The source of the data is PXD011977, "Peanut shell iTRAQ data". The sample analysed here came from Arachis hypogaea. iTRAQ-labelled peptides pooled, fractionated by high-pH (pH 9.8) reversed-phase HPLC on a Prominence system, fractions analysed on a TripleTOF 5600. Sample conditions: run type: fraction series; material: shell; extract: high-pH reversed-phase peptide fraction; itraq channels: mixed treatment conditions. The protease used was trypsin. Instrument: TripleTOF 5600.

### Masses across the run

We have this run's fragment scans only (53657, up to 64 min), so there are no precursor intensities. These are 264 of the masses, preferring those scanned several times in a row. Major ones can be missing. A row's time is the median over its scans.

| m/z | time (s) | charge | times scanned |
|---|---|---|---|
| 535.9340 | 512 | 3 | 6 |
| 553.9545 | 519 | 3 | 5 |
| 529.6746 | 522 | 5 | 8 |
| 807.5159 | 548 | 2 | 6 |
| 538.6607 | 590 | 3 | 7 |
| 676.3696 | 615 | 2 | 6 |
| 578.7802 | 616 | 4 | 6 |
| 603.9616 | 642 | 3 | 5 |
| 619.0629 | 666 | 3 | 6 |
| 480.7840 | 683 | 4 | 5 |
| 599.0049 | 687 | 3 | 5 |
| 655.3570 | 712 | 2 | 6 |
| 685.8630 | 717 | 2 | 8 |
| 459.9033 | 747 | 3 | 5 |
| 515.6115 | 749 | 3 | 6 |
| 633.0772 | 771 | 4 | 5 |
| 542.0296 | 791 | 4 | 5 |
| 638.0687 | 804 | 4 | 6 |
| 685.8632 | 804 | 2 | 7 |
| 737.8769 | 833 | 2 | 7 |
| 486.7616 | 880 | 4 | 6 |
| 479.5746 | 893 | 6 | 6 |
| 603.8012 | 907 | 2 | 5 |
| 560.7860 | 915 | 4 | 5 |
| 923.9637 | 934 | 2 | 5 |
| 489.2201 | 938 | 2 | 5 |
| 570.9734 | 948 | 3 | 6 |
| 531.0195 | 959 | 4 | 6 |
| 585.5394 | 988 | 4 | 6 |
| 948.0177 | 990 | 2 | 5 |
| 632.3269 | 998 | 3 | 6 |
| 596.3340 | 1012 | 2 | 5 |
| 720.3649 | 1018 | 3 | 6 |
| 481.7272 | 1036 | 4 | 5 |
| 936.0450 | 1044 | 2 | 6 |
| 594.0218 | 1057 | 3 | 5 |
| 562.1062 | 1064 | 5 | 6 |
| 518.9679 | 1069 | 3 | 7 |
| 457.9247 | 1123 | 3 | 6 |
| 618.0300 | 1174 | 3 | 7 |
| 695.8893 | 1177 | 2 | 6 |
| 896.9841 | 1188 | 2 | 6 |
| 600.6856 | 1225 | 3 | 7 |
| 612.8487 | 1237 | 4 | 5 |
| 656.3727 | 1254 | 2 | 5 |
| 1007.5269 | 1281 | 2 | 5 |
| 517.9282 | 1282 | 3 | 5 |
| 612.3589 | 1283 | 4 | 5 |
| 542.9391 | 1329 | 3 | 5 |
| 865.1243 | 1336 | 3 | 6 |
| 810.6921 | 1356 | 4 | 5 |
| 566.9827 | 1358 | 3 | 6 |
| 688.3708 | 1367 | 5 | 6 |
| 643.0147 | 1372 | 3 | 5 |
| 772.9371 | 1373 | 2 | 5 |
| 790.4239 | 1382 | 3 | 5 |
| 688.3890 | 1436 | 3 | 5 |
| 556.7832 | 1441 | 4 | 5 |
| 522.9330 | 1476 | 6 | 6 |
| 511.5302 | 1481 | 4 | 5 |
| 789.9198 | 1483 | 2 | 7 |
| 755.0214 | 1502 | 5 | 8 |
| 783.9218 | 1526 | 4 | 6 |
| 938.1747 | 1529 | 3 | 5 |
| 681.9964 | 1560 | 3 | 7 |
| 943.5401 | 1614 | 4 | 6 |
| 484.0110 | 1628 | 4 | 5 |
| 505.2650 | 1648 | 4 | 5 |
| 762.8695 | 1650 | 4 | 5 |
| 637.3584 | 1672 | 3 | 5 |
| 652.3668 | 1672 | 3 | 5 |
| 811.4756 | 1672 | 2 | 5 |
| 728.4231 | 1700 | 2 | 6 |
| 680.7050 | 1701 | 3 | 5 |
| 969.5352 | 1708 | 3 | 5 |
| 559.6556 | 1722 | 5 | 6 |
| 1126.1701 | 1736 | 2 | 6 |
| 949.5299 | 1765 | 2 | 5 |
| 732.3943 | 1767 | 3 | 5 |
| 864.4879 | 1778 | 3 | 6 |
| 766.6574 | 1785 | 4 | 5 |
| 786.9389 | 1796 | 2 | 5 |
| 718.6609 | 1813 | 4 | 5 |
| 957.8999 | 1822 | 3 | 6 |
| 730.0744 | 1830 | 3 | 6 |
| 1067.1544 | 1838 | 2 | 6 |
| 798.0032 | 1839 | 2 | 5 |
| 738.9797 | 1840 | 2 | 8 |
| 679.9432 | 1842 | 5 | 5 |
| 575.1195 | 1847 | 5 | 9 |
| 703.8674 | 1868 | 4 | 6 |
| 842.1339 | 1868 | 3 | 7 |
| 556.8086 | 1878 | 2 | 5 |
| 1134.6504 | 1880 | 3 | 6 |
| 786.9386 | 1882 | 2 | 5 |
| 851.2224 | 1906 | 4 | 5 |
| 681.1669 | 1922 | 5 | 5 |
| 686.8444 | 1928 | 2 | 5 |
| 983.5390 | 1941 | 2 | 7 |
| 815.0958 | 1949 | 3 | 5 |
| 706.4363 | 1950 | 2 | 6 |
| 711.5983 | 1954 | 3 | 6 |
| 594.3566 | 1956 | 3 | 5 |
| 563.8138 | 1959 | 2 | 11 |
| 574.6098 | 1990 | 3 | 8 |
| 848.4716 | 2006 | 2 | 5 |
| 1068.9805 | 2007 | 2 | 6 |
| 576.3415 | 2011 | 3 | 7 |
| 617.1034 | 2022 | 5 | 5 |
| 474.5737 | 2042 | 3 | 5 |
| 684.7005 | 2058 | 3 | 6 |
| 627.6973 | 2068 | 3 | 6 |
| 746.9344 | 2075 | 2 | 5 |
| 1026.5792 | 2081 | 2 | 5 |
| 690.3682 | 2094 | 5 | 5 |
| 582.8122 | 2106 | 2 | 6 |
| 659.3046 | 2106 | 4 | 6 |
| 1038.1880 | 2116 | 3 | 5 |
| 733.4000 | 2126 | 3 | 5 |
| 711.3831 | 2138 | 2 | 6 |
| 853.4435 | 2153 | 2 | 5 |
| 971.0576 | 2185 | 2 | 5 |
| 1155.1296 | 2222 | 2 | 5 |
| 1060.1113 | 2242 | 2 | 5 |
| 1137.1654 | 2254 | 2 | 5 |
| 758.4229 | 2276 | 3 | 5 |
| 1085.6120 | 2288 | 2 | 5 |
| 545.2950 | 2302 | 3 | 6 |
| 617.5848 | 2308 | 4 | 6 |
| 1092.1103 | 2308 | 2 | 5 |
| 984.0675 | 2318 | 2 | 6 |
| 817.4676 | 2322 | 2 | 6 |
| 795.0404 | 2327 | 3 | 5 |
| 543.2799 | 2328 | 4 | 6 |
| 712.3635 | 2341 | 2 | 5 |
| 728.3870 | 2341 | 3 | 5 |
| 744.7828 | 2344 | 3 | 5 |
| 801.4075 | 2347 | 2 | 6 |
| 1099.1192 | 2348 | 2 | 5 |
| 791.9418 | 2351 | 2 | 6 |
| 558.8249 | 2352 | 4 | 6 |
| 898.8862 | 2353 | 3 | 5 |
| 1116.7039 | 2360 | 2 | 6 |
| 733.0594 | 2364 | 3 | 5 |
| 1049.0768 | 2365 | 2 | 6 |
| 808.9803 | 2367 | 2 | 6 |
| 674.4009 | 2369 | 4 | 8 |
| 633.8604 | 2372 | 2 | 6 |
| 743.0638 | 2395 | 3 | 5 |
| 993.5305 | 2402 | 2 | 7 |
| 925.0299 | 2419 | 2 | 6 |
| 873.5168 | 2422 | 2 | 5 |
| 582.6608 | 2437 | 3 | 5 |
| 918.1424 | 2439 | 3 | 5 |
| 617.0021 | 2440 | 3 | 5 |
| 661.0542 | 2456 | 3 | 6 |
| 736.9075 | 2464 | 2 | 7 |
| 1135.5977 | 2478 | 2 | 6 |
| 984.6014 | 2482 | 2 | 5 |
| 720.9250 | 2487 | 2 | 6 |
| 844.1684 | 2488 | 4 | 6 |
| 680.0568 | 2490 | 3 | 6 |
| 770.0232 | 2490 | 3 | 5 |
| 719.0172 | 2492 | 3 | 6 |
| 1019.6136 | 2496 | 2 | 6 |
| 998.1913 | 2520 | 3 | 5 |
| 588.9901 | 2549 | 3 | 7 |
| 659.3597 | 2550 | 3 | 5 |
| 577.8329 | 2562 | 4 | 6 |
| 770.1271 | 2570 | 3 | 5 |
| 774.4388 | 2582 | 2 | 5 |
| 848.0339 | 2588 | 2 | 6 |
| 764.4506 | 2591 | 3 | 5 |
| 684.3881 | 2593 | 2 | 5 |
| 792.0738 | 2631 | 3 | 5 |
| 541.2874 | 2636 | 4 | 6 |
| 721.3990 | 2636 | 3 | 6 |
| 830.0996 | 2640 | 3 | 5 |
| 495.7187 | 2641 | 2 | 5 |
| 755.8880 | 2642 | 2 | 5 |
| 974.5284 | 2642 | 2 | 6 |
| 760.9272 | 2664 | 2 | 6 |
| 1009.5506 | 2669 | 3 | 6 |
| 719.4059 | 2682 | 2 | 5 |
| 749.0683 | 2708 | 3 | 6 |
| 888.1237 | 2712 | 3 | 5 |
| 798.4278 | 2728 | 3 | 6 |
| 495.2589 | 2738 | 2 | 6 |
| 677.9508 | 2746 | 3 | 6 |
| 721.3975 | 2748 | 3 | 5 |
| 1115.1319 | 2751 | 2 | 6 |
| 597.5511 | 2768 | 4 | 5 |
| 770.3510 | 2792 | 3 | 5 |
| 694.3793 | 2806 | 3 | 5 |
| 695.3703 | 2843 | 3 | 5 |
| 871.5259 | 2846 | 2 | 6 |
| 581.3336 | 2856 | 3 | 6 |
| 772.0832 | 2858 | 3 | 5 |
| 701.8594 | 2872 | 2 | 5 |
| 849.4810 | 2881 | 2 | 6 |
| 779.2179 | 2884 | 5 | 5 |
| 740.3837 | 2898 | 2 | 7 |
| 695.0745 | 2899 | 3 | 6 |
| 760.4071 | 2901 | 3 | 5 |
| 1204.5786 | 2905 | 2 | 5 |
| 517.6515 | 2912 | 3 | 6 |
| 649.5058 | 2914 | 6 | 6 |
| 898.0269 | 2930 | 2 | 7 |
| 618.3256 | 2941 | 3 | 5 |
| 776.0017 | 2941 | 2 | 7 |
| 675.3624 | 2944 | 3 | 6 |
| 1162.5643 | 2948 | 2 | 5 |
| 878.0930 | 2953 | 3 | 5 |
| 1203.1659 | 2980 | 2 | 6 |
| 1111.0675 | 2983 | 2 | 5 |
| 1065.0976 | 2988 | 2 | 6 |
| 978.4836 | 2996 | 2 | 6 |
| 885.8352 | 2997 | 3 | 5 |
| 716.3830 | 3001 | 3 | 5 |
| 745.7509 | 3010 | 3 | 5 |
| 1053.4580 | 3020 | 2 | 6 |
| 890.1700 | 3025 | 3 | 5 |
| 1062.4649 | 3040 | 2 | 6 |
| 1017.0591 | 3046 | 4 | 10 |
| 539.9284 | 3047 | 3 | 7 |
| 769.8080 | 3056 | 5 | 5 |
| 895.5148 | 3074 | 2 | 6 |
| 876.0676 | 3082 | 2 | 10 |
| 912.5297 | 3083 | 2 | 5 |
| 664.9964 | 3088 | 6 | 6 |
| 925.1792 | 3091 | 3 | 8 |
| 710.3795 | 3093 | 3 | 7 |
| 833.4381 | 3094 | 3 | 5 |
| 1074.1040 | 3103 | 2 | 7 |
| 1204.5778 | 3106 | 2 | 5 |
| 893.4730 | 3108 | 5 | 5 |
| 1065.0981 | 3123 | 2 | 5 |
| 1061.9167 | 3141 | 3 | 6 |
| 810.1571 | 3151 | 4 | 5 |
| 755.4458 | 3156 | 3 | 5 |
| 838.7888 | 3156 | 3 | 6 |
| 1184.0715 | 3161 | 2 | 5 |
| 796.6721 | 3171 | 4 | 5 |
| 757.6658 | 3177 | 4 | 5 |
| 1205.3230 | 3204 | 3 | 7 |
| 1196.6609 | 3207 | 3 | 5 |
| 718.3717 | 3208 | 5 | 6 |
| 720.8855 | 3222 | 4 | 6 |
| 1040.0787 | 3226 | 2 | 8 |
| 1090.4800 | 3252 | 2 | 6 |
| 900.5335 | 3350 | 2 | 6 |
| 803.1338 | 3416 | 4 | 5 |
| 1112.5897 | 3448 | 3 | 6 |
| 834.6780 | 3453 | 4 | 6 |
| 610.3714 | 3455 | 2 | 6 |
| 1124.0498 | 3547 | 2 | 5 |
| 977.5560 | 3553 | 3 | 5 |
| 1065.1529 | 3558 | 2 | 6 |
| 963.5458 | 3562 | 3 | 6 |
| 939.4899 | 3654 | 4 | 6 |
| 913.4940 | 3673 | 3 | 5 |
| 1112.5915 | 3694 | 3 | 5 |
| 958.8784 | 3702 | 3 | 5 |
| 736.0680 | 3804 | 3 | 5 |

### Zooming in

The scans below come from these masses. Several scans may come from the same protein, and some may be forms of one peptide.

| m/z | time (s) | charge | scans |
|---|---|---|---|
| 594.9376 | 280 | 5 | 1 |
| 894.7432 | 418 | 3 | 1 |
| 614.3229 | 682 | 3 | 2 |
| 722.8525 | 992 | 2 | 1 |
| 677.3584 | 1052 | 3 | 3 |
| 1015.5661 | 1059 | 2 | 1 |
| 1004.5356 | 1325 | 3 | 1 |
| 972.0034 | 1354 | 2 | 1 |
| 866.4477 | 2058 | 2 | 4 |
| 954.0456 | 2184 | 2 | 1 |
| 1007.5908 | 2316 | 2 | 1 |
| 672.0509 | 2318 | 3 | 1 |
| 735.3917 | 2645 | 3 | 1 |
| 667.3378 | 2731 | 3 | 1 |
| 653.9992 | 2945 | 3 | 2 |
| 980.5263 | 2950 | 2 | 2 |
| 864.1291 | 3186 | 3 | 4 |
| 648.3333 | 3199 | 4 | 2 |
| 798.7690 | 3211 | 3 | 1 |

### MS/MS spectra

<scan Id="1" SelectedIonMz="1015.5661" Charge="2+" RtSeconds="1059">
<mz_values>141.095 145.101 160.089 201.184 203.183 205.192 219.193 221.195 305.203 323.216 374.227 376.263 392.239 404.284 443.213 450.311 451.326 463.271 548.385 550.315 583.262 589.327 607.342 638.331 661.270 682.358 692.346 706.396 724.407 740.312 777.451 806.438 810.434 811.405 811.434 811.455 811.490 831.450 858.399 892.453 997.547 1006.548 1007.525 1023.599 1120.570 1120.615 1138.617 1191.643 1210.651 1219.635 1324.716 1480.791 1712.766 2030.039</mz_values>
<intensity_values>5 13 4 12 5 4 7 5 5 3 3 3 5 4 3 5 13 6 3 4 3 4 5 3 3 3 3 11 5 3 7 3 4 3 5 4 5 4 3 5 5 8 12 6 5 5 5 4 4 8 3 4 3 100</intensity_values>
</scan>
Best match: (itraq8)-SASGVADDLVSGTDK(itraq8)
Estimated probability: 0.99
Protein: HP domain-containing protein (Ahy_A04g020442, A0A445DHR0)
Fragment matches:
mz,ion
392.239,b1
443.213,internal DDLV
451.326,y1
550.315,b3
589.327,b4-18
607.342,b4
706.396,b5
724.407,y4
777.451,b6
811.405,y14-17^2+
811.455,y5
892.453,b7
1006.548,parent-18^2+
1023.599,y7
1120.570,b9
1120.615,y8-18
1138.617,y8
1219.635,b10
1324.716,y10
1480.791,y12

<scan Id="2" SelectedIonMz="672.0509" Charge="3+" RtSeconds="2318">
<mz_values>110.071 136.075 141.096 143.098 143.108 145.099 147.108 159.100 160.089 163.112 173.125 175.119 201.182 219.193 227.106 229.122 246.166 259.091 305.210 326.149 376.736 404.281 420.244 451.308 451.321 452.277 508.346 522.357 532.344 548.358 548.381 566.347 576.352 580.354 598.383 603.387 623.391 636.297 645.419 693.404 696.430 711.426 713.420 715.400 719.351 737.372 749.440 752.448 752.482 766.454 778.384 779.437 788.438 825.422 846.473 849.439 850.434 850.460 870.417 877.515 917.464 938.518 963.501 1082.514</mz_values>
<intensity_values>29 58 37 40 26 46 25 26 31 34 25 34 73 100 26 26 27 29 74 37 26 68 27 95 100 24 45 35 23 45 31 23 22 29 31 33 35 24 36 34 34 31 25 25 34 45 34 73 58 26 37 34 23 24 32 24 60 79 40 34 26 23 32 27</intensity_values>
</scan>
Best match: (itraq8)-ESDTLIVSLPGFK(itraq8)
Estimated probability: 0.90
Protein: Uncharacterized protein (Ahy_A07g031588, A0A445C4J1)
Fragment matches:
mz,ion
305.210,cleaved tag
376.736,y4^2+
451.321,y1
598.383,y2
719.351,b4-18
737.372,b4
752.448,y4
850.434,b5

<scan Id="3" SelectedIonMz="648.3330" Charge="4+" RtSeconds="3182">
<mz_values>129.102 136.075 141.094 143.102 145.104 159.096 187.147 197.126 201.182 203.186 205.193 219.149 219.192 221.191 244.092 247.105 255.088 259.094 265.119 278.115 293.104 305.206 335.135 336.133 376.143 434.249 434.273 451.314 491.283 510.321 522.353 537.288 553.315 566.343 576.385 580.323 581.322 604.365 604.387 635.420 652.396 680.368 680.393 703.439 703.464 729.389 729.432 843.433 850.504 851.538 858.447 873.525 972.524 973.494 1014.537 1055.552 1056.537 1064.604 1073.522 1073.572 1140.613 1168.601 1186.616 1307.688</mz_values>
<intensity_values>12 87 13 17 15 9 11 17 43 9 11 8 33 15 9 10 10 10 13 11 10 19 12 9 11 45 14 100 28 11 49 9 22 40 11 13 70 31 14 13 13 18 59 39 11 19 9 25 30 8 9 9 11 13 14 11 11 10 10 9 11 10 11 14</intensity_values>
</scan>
Best match: (itraq8)-EFVYETLLNYGVEYDK(itraq8)
Estimated probability: 0.99
Protein: Band 7 domain-containing protein (Ahy_A03g010829, A0A445DNM7)
Fragment matches:
mz,ion
136.075,Y immonium
335.135,internal NYG
434.249,b1
451.314,y1
566.343,y2
581.322,b2
652.396,a3
680.393,b3
858.447,y4
1014.537,y6
1055.552,b6-18
1168.601,b7-18
1186.616,b7

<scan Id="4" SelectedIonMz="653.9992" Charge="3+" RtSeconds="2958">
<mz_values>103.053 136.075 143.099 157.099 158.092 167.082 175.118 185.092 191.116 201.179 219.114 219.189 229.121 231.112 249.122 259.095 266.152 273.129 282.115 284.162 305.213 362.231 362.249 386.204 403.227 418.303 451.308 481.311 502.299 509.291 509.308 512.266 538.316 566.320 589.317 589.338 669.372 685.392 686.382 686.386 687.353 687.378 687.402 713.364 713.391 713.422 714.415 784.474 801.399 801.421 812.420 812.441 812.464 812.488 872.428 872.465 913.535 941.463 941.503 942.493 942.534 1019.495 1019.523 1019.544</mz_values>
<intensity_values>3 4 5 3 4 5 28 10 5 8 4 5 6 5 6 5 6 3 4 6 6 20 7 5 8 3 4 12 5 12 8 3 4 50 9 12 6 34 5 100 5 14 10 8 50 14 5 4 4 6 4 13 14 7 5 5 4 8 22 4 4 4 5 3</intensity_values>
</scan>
Best match: (itraq8)-GFGFVEFADPSVLDR
Estimated probability: 0.99
Protein: RRM domain-containing protein (Ahy_A09g043050, A0A445BHD0)
Fragment matches:
mz,ion
158.092,y1-17
175.118,y1
266.152,internal PSV-18
284.162,internal PSV
305.213,cleaved tag
362.231,b1
386.204,y3-17
403.227,y3
481.311,a2
502.299,y4
509.308,b2
566.320,b3
589.338,y5
686.382,y6
713.391,b4
801.421,y7
812.464,b5
941.503,b6
1019.523,y9

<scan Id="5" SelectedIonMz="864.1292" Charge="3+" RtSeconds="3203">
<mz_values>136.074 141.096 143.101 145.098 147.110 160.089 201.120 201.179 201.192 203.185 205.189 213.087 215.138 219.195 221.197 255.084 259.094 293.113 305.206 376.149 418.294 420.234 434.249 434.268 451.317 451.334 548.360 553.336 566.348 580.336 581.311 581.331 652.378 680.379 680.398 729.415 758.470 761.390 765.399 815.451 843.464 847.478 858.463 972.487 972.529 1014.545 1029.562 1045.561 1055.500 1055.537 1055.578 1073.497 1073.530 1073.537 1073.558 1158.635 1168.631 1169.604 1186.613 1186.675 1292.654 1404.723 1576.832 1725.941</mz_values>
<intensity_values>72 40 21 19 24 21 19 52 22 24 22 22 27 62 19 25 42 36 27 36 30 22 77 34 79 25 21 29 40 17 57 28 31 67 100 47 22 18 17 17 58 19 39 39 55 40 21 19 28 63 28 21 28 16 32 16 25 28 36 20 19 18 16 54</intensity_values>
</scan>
The same neutral mass as scan 3, in a different charge state and at about the same time. Recurring here: that scan's b1, b2, b3, b7, y1, y2, y4 and y6.
Best match: (itraq8)-EFVYETLLNYGVEYDK(itraq8)
Estimated probability: 0.99
Protein: Band 7 domain-containing protein (Ahy_A03g010829, A0A445DNM7)
Fragment matches:
mz,ion
136.074,Y immonium
434.249,b1
451.317,y1
553.336,a2
566.348,y2
581.331,b2
680.398,b3
729.415,y3
843.464,b4
858.463,y4
972.487,b5
1014.545,y6
1045.561,a6
1055.537,b6-18
1073.537,b6
1158.635,a7
1168.631,b7-18
1186.613,b7
1404.723,y9
1576.832,b10

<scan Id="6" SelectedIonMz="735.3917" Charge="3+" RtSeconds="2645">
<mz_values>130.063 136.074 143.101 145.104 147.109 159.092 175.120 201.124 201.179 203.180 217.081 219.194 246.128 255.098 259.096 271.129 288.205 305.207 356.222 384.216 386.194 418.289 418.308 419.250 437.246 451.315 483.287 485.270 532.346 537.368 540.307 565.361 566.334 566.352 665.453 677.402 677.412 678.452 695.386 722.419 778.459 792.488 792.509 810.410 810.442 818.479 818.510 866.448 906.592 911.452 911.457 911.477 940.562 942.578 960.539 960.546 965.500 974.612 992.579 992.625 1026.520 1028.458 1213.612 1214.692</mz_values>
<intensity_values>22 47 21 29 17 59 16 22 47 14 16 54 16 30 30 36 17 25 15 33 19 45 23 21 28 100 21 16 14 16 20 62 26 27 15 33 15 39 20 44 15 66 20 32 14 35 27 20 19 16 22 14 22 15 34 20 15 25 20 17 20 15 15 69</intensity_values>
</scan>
Best match: (itraq8)-LFIGGISWDTN(deam)EDK(itraq8)
Estimated probability: 0.99
Protein: RRM domain-containing protein (Ahy_A09g043050, A0A445BHD0)
Fragment matches:
mz,ion
159.092,W immonium
418.289,b1
451.315,y1
537.368,a2
565.361,b2
566.352,y2
678.452,b3
695.386,y3
792.488,b5
810.410,y4
911.457,y5

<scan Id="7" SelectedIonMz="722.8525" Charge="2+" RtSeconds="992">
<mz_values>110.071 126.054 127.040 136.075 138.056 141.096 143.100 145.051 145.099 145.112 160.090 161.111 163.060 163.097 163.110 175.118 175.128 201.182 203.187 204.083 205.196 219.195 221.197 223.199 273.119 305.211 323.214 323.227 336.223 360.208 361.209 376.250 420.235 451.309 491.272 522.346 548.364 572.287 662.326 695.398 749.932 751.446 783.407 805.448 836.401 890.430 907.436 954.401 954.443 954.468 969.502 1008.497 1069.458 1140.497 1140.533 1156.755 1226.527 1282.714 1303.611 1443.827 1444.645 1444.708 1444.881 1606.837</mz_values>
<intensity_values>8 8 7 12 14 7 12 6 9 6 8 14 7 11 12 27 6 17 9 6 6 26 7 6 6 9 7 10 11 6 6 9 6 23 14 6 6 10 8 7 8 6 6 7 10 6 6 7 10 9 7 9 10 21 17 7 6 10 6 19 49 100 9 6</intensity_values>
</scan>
Best match: (itraq8)-ADYEVSWDR
Estimated probability: 0.90
Protein: Uncharacterized protein (Ahy_B06g085922, A0A444YW27)
Fragment matches:
mz,ion
136.075,Y immonium
175.118,y1
273.119,y2-17
305.211,cleaved tag
376.250,b1
491.272,b2
662.326,y5
954.443,y7
969.502,b6
1069.458,y8
1444.708,parent

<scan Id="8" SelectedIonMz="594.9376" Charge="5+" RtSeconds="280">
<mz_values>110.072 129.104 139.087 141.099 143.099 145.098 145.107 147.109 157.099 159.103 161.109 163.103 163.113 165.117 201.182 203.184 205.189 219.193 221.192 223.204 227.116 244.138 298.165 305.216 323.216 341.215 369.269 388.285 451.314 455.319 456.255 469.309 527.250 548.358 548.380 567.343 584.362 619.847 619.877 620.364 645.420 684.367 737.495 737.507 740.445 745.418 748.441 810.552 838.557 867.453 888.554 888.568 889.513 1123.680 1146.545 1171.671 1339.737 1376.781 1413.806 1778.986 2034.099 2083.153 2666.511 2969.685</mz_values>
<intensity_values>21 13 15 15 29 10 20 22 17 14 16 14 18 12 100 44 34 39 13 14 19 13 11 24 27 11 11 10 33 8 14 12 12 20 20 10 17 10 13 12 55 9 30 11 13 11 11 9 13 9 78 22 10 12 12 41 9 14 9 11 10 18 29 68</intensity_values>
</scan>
Best match: (itraq8)-K(itraq8)TVGEDEK(itraq8)PADSRPPK(itraq8)
Estimated probability: 0.99
Protein: HP domain-containing protein (Ahy_A04g020442, A0A445DHR0)
Fragment matches:
mz,ion
323.216,y3^2+
451.314,y1
469.309,b3^2+
548.380,y2
645.420,y3
737.507,b1
745.418,y15^3+
810.552,a2
838.557,b2
888.554,y5
1123.680,b5
1171.671,y8
2034.099,y13
2083.153,b11

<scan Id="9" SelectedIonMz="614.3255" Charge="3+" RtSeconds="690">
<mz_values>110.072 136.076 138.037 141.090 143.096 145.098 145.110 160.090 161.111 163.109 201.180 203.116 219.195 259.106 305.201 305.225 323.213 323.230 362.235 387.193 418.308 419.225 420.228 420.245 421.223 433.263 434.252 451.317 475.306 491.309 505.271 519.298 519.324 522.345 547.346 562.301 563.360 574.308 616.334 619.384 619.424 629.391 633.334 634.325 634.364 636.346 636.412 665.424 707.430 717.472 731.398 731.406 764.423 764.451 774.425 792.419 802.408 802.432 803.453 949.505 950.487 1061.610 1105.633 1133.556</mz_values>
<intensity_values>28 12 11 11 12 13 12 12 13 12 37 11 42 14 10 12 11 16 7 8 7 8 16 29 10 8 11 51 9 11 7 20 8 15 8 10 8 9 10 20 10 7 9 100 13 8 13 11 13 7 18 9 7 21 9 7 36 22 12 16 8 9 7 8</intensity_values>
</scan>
Best match: (itraq8)-DVDPAFQGAGQK(itraq8)
Estimated probability: 0.99
Protein: HP domain-containing protein (Ahy_A04g020442, A0A445DHR0)
Fragment matches:
mz,ion
420.245,b1
451.317,y1
491.309,a2
519.298,b2
616.334,b3-18
619.384,y3-17
634.325,b3
707.430,y4
731.398,b4
764.451,y5
774.425,a5
802.432,b5
949.505,b6

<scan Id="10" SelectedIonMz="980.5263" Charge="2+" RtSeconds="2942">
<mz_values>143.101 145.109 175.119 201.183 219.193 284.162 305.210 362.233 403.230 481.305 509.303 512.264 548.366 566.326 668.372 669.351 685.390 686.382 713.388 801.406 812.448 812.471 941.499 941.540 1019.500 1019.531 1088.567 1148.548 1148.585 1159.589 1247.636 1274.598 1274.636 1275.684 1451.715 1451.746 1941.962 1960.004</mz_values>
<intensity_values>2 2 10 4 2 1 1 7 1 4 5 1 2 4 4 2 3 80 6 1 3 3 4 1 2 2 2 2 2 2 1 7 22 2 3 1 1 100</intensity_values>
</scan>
Same neutral mass as scan 4, in a different charge state and at about the same time. Recurring here: scan 4's b4, b5, b6, y1, y3, y6, y7 and y9.
Best match: (itraq8)-GFGFVEFADPSVLDR
Estimated probability: 0.99
Protein: RRM domain-containing protein (Ahy_A09g043050, A0A445BHD0)
Fragment matches:
mz,ion
175.119,y1
284.162,internal PSV
305.210,cleaved tag
362.233,b1
403.230,y3
481.305,a2
509.303,b2
566.326,b3
668.372,y6-18
669.351,y6-17
686.382,y6
713.388,b4
801.406,y7
812.471,b5
941.499,b6
1019.531,y9
1088.567,b7
1148.548,y10
1159.589,b8
1247.636,y11
1274.636,b9
1451.715,y13
1960.004,parent

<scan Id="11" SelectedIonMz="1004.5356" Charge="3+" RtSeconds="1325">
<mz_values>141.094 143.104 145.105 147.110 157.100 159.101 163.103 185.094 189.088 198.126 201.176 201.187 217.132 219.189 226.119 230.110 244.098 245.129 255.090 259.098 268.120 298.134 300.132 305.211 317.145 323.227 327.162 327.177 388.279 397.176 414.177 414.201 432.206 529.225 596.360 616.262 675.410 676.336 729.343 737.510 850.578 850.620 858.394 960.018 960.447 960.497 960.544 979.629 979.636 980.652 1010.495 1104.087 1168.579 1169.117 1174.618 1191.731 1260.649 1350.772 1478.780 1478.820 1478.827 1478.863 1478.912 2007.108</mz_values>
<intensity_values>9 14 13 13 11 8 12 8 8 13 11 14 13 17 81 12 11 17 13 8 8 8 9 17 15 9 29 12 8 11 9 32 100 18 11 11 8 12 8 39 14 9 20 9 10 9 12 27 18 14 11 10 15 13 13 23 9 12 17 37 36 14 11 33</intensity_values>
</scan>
Best match: (itraq8)-K(itraq8)IEPDSAEPSTQDSLEPFPQTS
Estimated probability: 0.90
Protein: Clp R domain-containing protein (Ahy_A04g017565, A0A445DBG1)
Fragment matches:
mz,ion
189.088,y2-18
305.211,cleaved tag
317.145,y3-18
414.201,y4-18
432.206,y4
529.225,internal PSTQD
596.360,b5^2+
676.336,y6
737.510,b1
979.636,b3
1104.087,b15^2+
1191.731,b5
1478.827,b8

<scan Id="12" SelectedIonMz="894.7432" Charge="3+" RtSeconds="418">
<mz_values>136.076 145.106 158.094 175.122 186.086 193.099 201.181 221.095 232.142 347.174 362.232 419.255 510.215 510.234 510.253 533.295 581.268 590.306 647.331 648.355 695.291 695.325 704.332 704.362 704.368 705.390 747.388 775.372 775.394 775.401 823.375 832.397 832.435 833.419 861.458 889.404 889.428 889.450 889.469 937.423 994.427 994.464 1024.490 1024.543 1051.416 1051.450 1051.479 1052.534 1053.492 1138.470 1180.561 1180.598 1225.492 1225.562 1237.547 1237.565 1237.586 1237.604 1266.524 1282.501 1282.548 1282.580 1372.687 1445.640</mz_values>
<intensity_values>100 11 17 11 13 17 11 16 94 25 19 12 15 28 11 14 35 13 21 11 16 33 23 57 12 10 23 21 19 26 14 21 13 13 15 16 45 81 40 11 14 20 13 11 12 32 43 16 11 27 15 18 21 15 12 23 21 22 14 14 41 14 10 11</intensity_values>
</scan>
Best match: (itraq8)-GGGGGGGAGGYQGYGSSGGNQNAYDGR
Estimated probability: 0.99
Protein: RRM domain-containing protein (Ahy_A09g043050, A0A445BHD0)
Fragment matches:
mz,ion
136.076,Y immonium
158.094,y1-17
175.122,y1
186.086,internal QG
232.142,y2
362.232,b1
419.255,b2
510.234,y4
533.295,b4
581.268,y5
647.331,b6
704.362,b7
775.401,b8
823.375,y7
832.435,b9
889.450,b10
937.423,y8
994.427,y9
1051.450,y10
1138.470,y11
1180.561,b12
1237.586,b13
1282.548,y13

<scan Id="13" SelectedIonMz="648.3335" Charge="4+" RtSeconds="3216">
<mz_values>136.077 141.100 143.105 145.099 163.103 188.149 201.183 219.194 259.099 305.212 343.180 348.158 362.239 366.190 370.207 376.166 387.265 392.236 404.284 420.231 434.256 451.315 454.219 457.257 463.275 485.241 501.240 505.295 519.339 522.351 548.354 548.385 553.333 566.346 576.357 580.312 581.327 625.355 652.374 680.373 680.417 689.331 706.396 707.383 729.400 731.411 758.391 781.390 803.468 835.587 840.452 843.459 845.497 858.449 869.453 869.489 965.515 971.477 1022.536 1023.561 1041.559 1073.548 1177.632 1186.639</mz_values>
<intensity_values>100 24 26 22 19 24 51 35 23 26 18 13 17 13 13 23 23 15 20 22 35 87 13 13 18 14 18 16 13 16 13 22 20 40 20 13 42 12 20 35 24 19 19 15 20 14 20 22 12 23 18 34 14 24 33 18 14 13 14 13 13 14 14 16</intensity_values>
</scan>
Same precursor as scan 3. The peaks in common include that scan's b1, b2, b7, y1, y2 and y4.
Best match: (itraq8)-EFVYETLLNYGVEYDK(itraq8)
Estimated probability: 0.99
Protein: Band 7 domain-containing protein (Ahy_A03g010829, A0A445DNM7)
Fragment matches:
mz,ion
136.077,Y immonium
305.212,cleaved tag
434.256,b1
451.315,y1
553.333,a2
566.346,y2
580.312,y7-18^2+
581.327,b2
729.400,y3
840.452,y4-18
843.459,b4
858.449,y4
1073.548,b6
1186.639,b7

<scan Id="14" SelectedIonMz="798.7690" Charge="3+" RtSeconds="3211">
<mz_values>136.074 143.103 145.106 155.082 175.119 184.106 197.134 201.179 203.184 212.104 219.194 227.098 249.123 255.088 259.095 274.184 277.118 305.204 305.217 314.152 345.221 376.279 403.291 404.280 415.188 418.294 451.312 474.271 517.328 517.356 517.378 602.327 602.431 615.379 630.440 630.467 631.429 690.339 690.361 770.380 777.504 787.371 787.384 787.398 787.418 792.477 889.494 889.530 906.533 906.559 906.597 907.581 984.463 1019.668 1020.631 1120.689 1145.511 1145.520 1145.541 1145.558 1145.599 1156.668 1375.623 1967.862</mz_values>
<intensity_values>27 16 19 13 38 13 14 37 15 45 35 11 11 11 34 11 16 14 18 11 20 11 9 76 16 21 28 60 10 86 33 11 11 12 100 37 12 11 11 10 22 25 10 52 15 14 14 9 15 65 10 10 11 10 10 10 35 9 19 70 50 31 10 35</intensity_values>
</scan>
Best match: (itraq8)-VLIFEITEPNFPTDEAVR
Estimated probability: 0.99
Protein: G-patch domain-containing protein (Ahy_B04g070542, A0A444ZHL7)
Fragment matches:
mz,ion
175.119,y1
184.106,internal PN-28
212.104,internal PN
249.123,internal FE-28
274.184,y2
277.118,internal FE
345.221,y3
404.280,b1
474.271,y4
517.356,b2
630.440,b3
690.339,y6
770.380,y7-17
777.504,b4
787.398,y7
906.559,b5
1120.689,b7
1145.558,y10
1375.623,y12

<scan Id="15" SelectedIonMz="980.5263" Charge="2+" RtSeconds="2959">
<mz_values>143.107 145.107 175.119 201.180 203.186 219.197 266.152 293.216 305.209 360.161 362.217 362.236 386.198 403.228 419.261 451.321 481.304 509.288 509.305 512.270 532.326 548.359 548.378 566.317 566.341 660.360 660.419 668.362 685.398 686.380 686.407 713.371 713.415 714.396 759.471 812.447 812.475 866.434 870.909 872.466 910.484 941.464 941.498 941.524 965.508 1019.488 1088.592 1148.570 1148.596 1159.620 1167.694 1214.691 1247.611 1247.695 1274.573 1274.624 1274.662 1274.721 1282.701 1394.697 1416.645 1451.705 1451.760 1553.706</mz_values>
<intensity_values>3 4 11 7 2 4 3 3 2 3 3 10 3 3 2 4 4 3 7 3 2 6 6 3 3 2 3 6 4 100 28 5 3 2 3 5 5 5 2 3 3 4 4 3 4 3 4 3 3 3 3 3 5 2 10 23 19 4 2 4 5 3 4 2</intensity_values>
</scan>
The same precursor as scan 10 and at about the same time. Recurring here: scan 10's b7, b9, y1, y3, y6, y10, y11 and y13.
Best match: (itraq8)-GFGFVEFADPSVLDR
Estimated probability: 0.99
Protein: RRM domain-containing protein (Ahy_A09g043050, A0A445BHD0)
Fragment matches:
mz,ion
175.119,y1
305.209,cleaved tag
362.236,b1
386.198,y3-17
403.228,y3
481.304,a2
509.305,b2
512.270,internal PSVLD
566.317,b3
668.362,y6-18
686.380,y6
812.447,b5
941.498,b6
1088.592,b7
1148.570,y10
1159.620,b8
1247.611,y11
1274.624,b9
1394.697,y12
1451.705,y13

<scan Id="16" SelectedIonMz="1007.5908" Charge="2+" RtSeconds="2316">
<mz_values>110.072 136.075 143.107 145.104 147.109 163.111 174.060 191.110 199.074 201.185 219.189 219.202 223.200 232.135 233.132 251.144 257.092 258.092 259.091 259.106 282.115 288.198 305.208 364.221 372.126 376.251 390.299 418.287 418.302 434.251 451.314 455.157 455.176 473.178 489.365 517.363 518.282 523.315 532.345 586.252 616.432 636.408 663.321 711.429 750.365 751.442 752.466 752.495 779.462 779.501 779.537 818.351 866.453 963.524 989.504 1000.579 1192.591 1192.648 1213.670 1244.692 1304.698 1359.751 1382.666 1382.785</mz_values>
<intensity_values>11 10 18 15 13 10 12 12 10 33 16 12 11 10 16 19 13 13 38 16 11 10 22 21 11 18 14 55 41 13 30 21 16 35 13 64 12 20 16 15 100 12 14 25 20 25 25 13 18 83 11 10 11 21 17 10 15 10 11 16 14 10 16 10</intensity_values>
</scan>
Best match: (itraq8)-ESDTLIVSLPGFK(itraq8)
Estimated probability: 0.70
Protein: Uncharacterized protein (Ahy_A07g031588, A0A445C4J1), if the peptide is right
Fragment matches:
mz,ion
305.208,cleaved tag
434.251,b1
451.314,y1
752.466,y4
963.524,b6
1244.692,b9-18
1359.751,b10

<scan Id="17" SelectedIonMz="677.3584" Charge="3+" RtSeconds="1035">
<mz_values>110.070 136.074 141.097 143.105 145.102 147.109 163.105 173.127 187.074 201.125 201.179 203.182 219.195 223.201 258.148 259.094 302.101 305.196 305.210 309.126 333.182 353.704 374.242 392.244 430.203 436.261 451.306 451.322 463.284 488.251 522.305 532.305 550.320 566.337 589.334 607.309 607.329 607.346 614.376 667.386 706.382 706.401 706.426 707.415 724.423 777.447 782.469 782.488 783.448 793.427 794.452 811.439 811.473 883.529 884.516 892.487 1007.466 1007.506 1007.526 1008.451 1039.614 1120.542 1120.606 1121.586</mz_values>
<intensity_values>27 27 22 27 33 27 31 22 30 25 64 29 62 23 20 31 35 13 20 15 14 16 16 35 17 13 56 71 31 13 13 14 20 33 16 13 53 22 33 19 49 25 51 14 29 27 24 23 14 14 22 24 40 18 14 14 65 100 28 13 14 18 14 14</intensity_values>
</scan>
The same neutral mass as scan 1, at another charge and at about the same time. The peaks in common include scan 1's b1, b3, b4, b5, b6, y1, y4 and y5.
Best match: (itraq8)-SASGVADDLVSGTDK(itraq8)
Estimated probability: 0.99
Protein: HP domain-containing protein (Ahy_A04g020442, A0A445DHR0)
Fragment matches:
mz,ion
302.101,internal ADD
305.210,cleaved tag
353.704,y4-18^2+
392.244,b1
451.322,y1
463.284,b2
532.305,b3-18
550.320,b3
566.337,y2
589.334,b4-18
607.329,b4
667.386,y3
706.401,b5
724.423,y4
777.447,b6
793.427,y5-18
811.439,y5
892.487,y6-18
1007.506,b8
1120.606,y8-18
1121.586,y8-17

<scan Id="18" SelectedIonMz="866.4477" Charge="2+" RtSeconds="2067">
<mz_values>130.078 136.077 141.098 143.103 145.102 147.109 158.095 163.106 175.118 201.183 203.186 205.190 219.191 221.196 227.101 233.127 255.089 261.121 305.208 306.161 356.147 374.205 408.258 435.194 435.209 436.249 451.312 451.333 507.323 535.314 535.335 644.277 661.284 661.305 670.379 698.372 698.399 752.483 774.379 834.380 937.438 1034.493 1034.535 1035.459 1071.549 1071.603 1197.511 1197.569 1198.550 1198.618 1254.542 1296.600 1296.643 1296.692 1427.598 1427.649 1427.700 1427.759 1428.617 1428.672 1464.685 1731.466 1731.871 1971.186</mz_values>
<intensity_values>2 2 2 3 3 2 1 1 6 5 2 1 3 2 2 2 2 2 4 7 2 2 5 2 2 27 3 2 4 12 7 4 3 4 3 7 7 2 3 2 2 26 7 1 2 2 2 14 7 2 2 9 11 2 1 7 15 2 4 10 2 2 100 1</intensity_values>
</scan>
Best match: (itraq8)-MVYPYLPEEMR
Estimated probability: 0.99
Protein: Protein TIC 40, chloroplastic (Ahy_A01g004188, A0A445EVH0)
Fragment matches:
mz,ion
136.077,Y immonium
158.095,y1-17
175.118,y1
306.161,y2
356.147,internal PEE
374.205,internal PYL
408.258,a1
435.209,y3
436.249,b1
507.323,a2
535.314,b2
644.277,y5-17
661.305,y5
670.379,a3
698.372,b3
774.379,y6
937.438,y7
1034.493,y8
1071.603,b6
1197.569,y9
1296.643,y10
1731.871,parent

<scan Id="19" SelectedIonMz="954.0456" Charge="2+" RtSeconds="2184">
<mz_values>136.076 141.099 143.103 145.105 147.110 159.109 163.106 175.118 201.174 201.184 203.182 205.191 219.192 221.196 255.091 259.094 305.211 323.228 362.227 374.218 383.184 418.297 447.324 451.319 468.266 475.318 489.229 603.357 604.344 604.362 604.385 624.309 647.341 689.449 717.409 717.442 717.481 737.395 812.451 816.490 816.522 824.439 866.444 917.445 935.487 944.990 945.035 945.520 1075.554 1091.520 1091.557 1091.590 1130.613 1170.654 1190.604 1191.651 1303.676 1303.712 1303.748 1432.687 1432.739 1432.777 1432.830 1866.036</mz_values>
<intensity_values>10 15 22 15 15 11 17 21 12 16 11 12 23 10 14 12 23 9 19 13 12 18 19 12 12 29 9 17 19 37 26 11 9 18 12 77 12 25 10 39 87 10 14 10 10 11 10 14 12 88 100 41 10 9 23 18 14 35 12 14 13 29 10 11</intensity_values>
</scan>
Best match: (itraq8)-GLELVPQELYSQAR
Estimated probability: 0.99
Protein: Uncharacterized protein (DS421_19g657510, A0A6B9VAE2)
Fragment matches:
mz,ion
136.076,Y immonium
175.118,y1
305.211,cleaved tag
362.227,b1
374.218,y3
447.324,a2
475.318,b2
489.229,y8-17^2+
604.362,b3
624.309,y5
689.449,a4
717.442,b4
737.395,y6
816.522,b5
866.444,y7
945.035,parent-18^2+
945.520,parent-17^2+
1091.557,y9
1170.654,b8
1190.604,y10
1303.712,y11
1432.739,y12

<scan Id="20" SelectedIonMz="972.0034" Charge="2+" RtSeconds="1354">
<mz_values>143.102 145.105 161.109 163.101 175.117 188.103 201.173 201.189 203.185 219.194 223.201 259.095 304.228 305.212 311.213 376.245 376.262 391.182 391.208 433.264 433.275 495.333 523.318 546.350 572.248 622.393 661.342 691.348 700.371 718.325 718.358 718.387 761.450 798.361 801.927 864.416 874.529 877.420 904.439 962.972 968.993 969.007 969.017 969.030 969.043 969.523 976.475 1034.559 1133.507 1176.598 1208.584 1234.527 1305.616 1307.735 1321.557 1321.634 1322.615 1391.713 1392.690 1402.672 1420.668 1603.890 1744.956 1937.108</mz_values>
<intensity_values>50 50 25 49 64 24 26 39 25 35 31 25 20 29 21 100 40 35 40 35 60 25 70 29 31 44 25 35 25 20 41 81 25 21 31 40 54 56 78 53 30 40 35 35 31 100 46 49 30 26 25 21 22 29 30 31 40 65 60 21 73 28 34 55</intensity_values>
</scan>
Best match: (itraq8)-AFVSTNDADVLDTDR
Estimated probability: 0.99
Protein: RanBP2-type domain-containing protein (Ahy_B06g083882, A0A444YQL6)
Fragment matches:
mz,ion
175.117,y1
305.212,cleaved tag
376.245,b1
495.333,a2
523.318,b2
622.393,b3
700.371,y6-18
718.387,y6
904.439,y8
962.972,parent-18^2+
1133.507,y10
1208.584,b9-17
1402.672,y13-18
1420.668,y13

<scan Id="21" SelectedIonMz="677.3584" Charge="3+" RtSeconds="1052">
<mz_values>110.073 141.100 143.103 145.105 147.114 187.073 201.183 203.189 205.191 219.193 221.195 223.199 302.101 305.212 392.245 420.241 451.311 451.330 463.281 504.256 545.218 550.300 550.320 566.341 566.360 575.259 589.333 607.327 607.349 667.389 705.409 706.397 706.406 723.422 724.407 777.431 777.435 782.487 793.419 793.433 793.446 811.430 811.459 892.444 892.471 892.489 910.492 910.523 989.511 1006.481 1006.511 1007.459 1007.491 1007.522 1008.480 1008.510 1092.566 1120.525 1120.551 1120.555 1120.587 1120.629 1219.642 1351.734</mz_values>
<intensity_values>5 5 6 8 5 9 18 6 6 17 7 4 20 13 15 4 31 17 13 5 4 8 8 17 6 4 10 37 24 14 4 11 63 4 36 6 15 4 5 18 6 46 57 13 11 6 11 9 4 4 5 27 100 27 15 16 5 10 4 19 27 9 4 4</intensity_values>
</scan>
The same precursor as scan 17 and at about the same time. The peaks in common include that scan's b4, b5, b6, b8, y1, y2, y3 and y4.
Best match: (itraq8)-SASGVADDLVSGTDK(itraq8)
Estimated probability: 0.99
Protein: HP domain-containing protein (Ahy_A04g020442, A0A445DHR0)
Fragment matches:
mz,ion
187.073,internal AD
305.212,cleaved tag
392.245,b1
451.311,y1
463.281,b2
550.320,b3
566.341,y2
589.333,b4-18
607.327,b4
667.389,y3
706.406,b5
724.407,y4
777.435,b6
793.433,y5-18
811.430,y14-17^2+
811.459,y5
892.471,b7
892.489,y6-18
910.523,y6
1007.491,b8
1120.587,b9
1120.629,y8-18
1219.642,b10

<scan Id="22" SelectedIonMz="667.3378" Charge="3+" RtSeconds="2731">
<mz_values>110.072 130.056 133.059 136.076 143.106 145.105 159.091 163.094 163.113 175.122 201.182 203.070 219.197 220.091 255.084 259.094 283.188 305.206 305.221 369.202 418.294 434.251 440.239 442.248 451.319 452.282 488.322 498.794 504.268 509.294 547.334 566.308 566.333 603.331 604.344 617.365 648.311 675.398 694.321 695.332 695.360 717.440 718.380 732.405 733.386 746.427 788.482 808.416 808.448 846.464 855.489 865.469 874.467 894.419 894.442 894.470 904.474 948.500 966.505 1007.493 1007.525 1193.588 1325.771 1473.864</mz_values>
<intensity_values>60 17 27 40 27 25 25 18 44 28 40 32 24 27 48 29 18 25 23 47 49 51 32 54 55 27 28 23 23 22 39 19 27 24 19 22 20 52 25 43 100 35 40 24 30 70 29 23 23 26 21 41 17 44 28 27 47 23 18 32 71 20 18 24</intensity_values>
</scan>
Best match: (itraq8)-EMEDTIAVIPGFMSR
Estimated probability: 0.90
Protein: protein-serine/threonine phosphatase (Ahy_B03g066093, A0A445A3A8)
Fragment matches:
mz,ion
175.122,y1
434.251,b1
694.321,y6
718.380,y13^2+
1193.588,b8

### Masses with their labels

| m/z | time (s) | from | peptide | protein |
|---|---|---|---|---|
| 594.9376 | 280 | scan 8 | (itraq8)-K(itraq8)TVGEDEK(itraq8)PADSRPPK(itraq8) | HP domain-containing protein (A0A445DHR0) |
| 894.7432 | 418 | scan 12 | (itraq8)-GGGGGGGAGGYQGYGSSGGNQNAYDGR | RRM domain-containing protein (A0A445BHD0) |
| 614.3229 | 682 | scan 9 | (itraq8)-DVDPAFQGAGQK(itraq8) | HP domain-containing protein (A0A445DHR0) |
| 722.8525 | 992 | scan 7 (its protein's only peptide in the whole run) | (itraq8)-ADYEVSWDR | Uncharacterized protein (A0A444YW27) (rests on one peptide) |
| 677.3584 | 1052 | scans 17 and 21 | (itraq8)-SASGVADDLVSGTDK(itraq8) | HP domain-containing protein (A0A445DHR0) |
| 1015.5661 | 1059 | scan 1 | (itraq8)-SASGVADDLVSGTDK(itraq8) | HP domain-containing protein (A0A445DHR0) |
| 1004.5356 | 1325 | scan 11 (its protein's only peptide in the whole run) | (itraq8)-K(itraq8)IEPDSAEPSTQDSLEPFPQTS | Clp R domain-containing protein (A0A445DBG1) (rests on one peptide) |
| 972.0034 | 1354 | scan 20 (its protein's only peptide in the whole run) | (itraq8)-AFVSTNDADVLDTDR | RanBP2-type domain-containing protein (A0A444YQL6) (rests on one peptide) |
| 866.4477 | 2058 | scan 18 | (itraq8)-MVYPYLPEEMR | Protein TIC 40, chloroplastic (A0A445EVH0) |
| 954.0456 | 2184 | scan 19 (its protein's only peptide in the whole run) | (itraq8)-GLELVPQELYSQAR | Uncharacterized protein (A0A6B9VAE2) (rests on one peptide) |
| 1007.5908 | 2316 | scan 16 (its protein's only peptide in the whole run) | (itraq8)-ESDTLIVSLPGFK(itraq8) (uncertain) | Uncharacterized protein (A0A445C4J1), if the peptide is right (rests on one peptide) |
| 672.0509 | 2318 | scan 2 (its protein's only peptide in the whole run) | (itraq8)-ESDTLIVSLPGFK(itraq8) | Uncharacterized protein (A0A445C4J1) (rests on one peptide) |
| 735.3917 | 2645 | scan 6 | (itraq8)-LFIGGISWDTN(deam)EDK(itraq8) | RRM domain-containing protein (A0A445BHD0) |
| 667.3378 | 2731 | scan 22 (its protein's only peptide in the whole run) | (itraq8)-EMEDTIAVIPGFMSR | protein-serine/threonine phosphatase (A0A445A3A8) (rests on one peptide) |
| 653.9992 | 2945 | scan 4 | (itraq8)-GFGFVEFADPSVLDR | RRM domain-containing protein (A0A445BHD0) |
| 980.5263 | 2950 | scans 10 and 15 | (itraq8)-GFGFVEFADPSVLDR | RRM domain-containing protein (A0A445BHD0) |
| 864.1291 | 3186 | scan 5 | (itraq8)-EFVYETLLNYGVEYDK(itraq8) | Band 7 domain-containing protein (A0A445DNM7) |
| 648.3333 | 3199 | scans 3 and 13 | (itraq8)-EFVYETLLNYGVEYDK(itraq8) | Band 7 domain-containing protein (A0A445DNM7) |
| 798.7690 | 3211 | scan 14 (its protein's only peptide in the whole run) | (itraq8)-VLIFEITEPNFPTDEAVR | G-patch domain-containing protein (A0A444ZHL7) (rests on one peptide) |

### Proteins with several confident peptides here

- Scans 1, 8, 9, 17 and 21: 3 peptides of HP domain-containing protein (Ahy_A04g020442, A0A445DHR0). These scans cover residues 7-18, 237-252 and 303-317 of its 966 residues.
- Scans 4, 6, 10, 12 and 15: 3 peptides of RRM domain-containing protein (Ahy_A09g043050, A0A445BHD0). These scans cover residues 8-21, 48-62 and 201-227 of its 468 residues.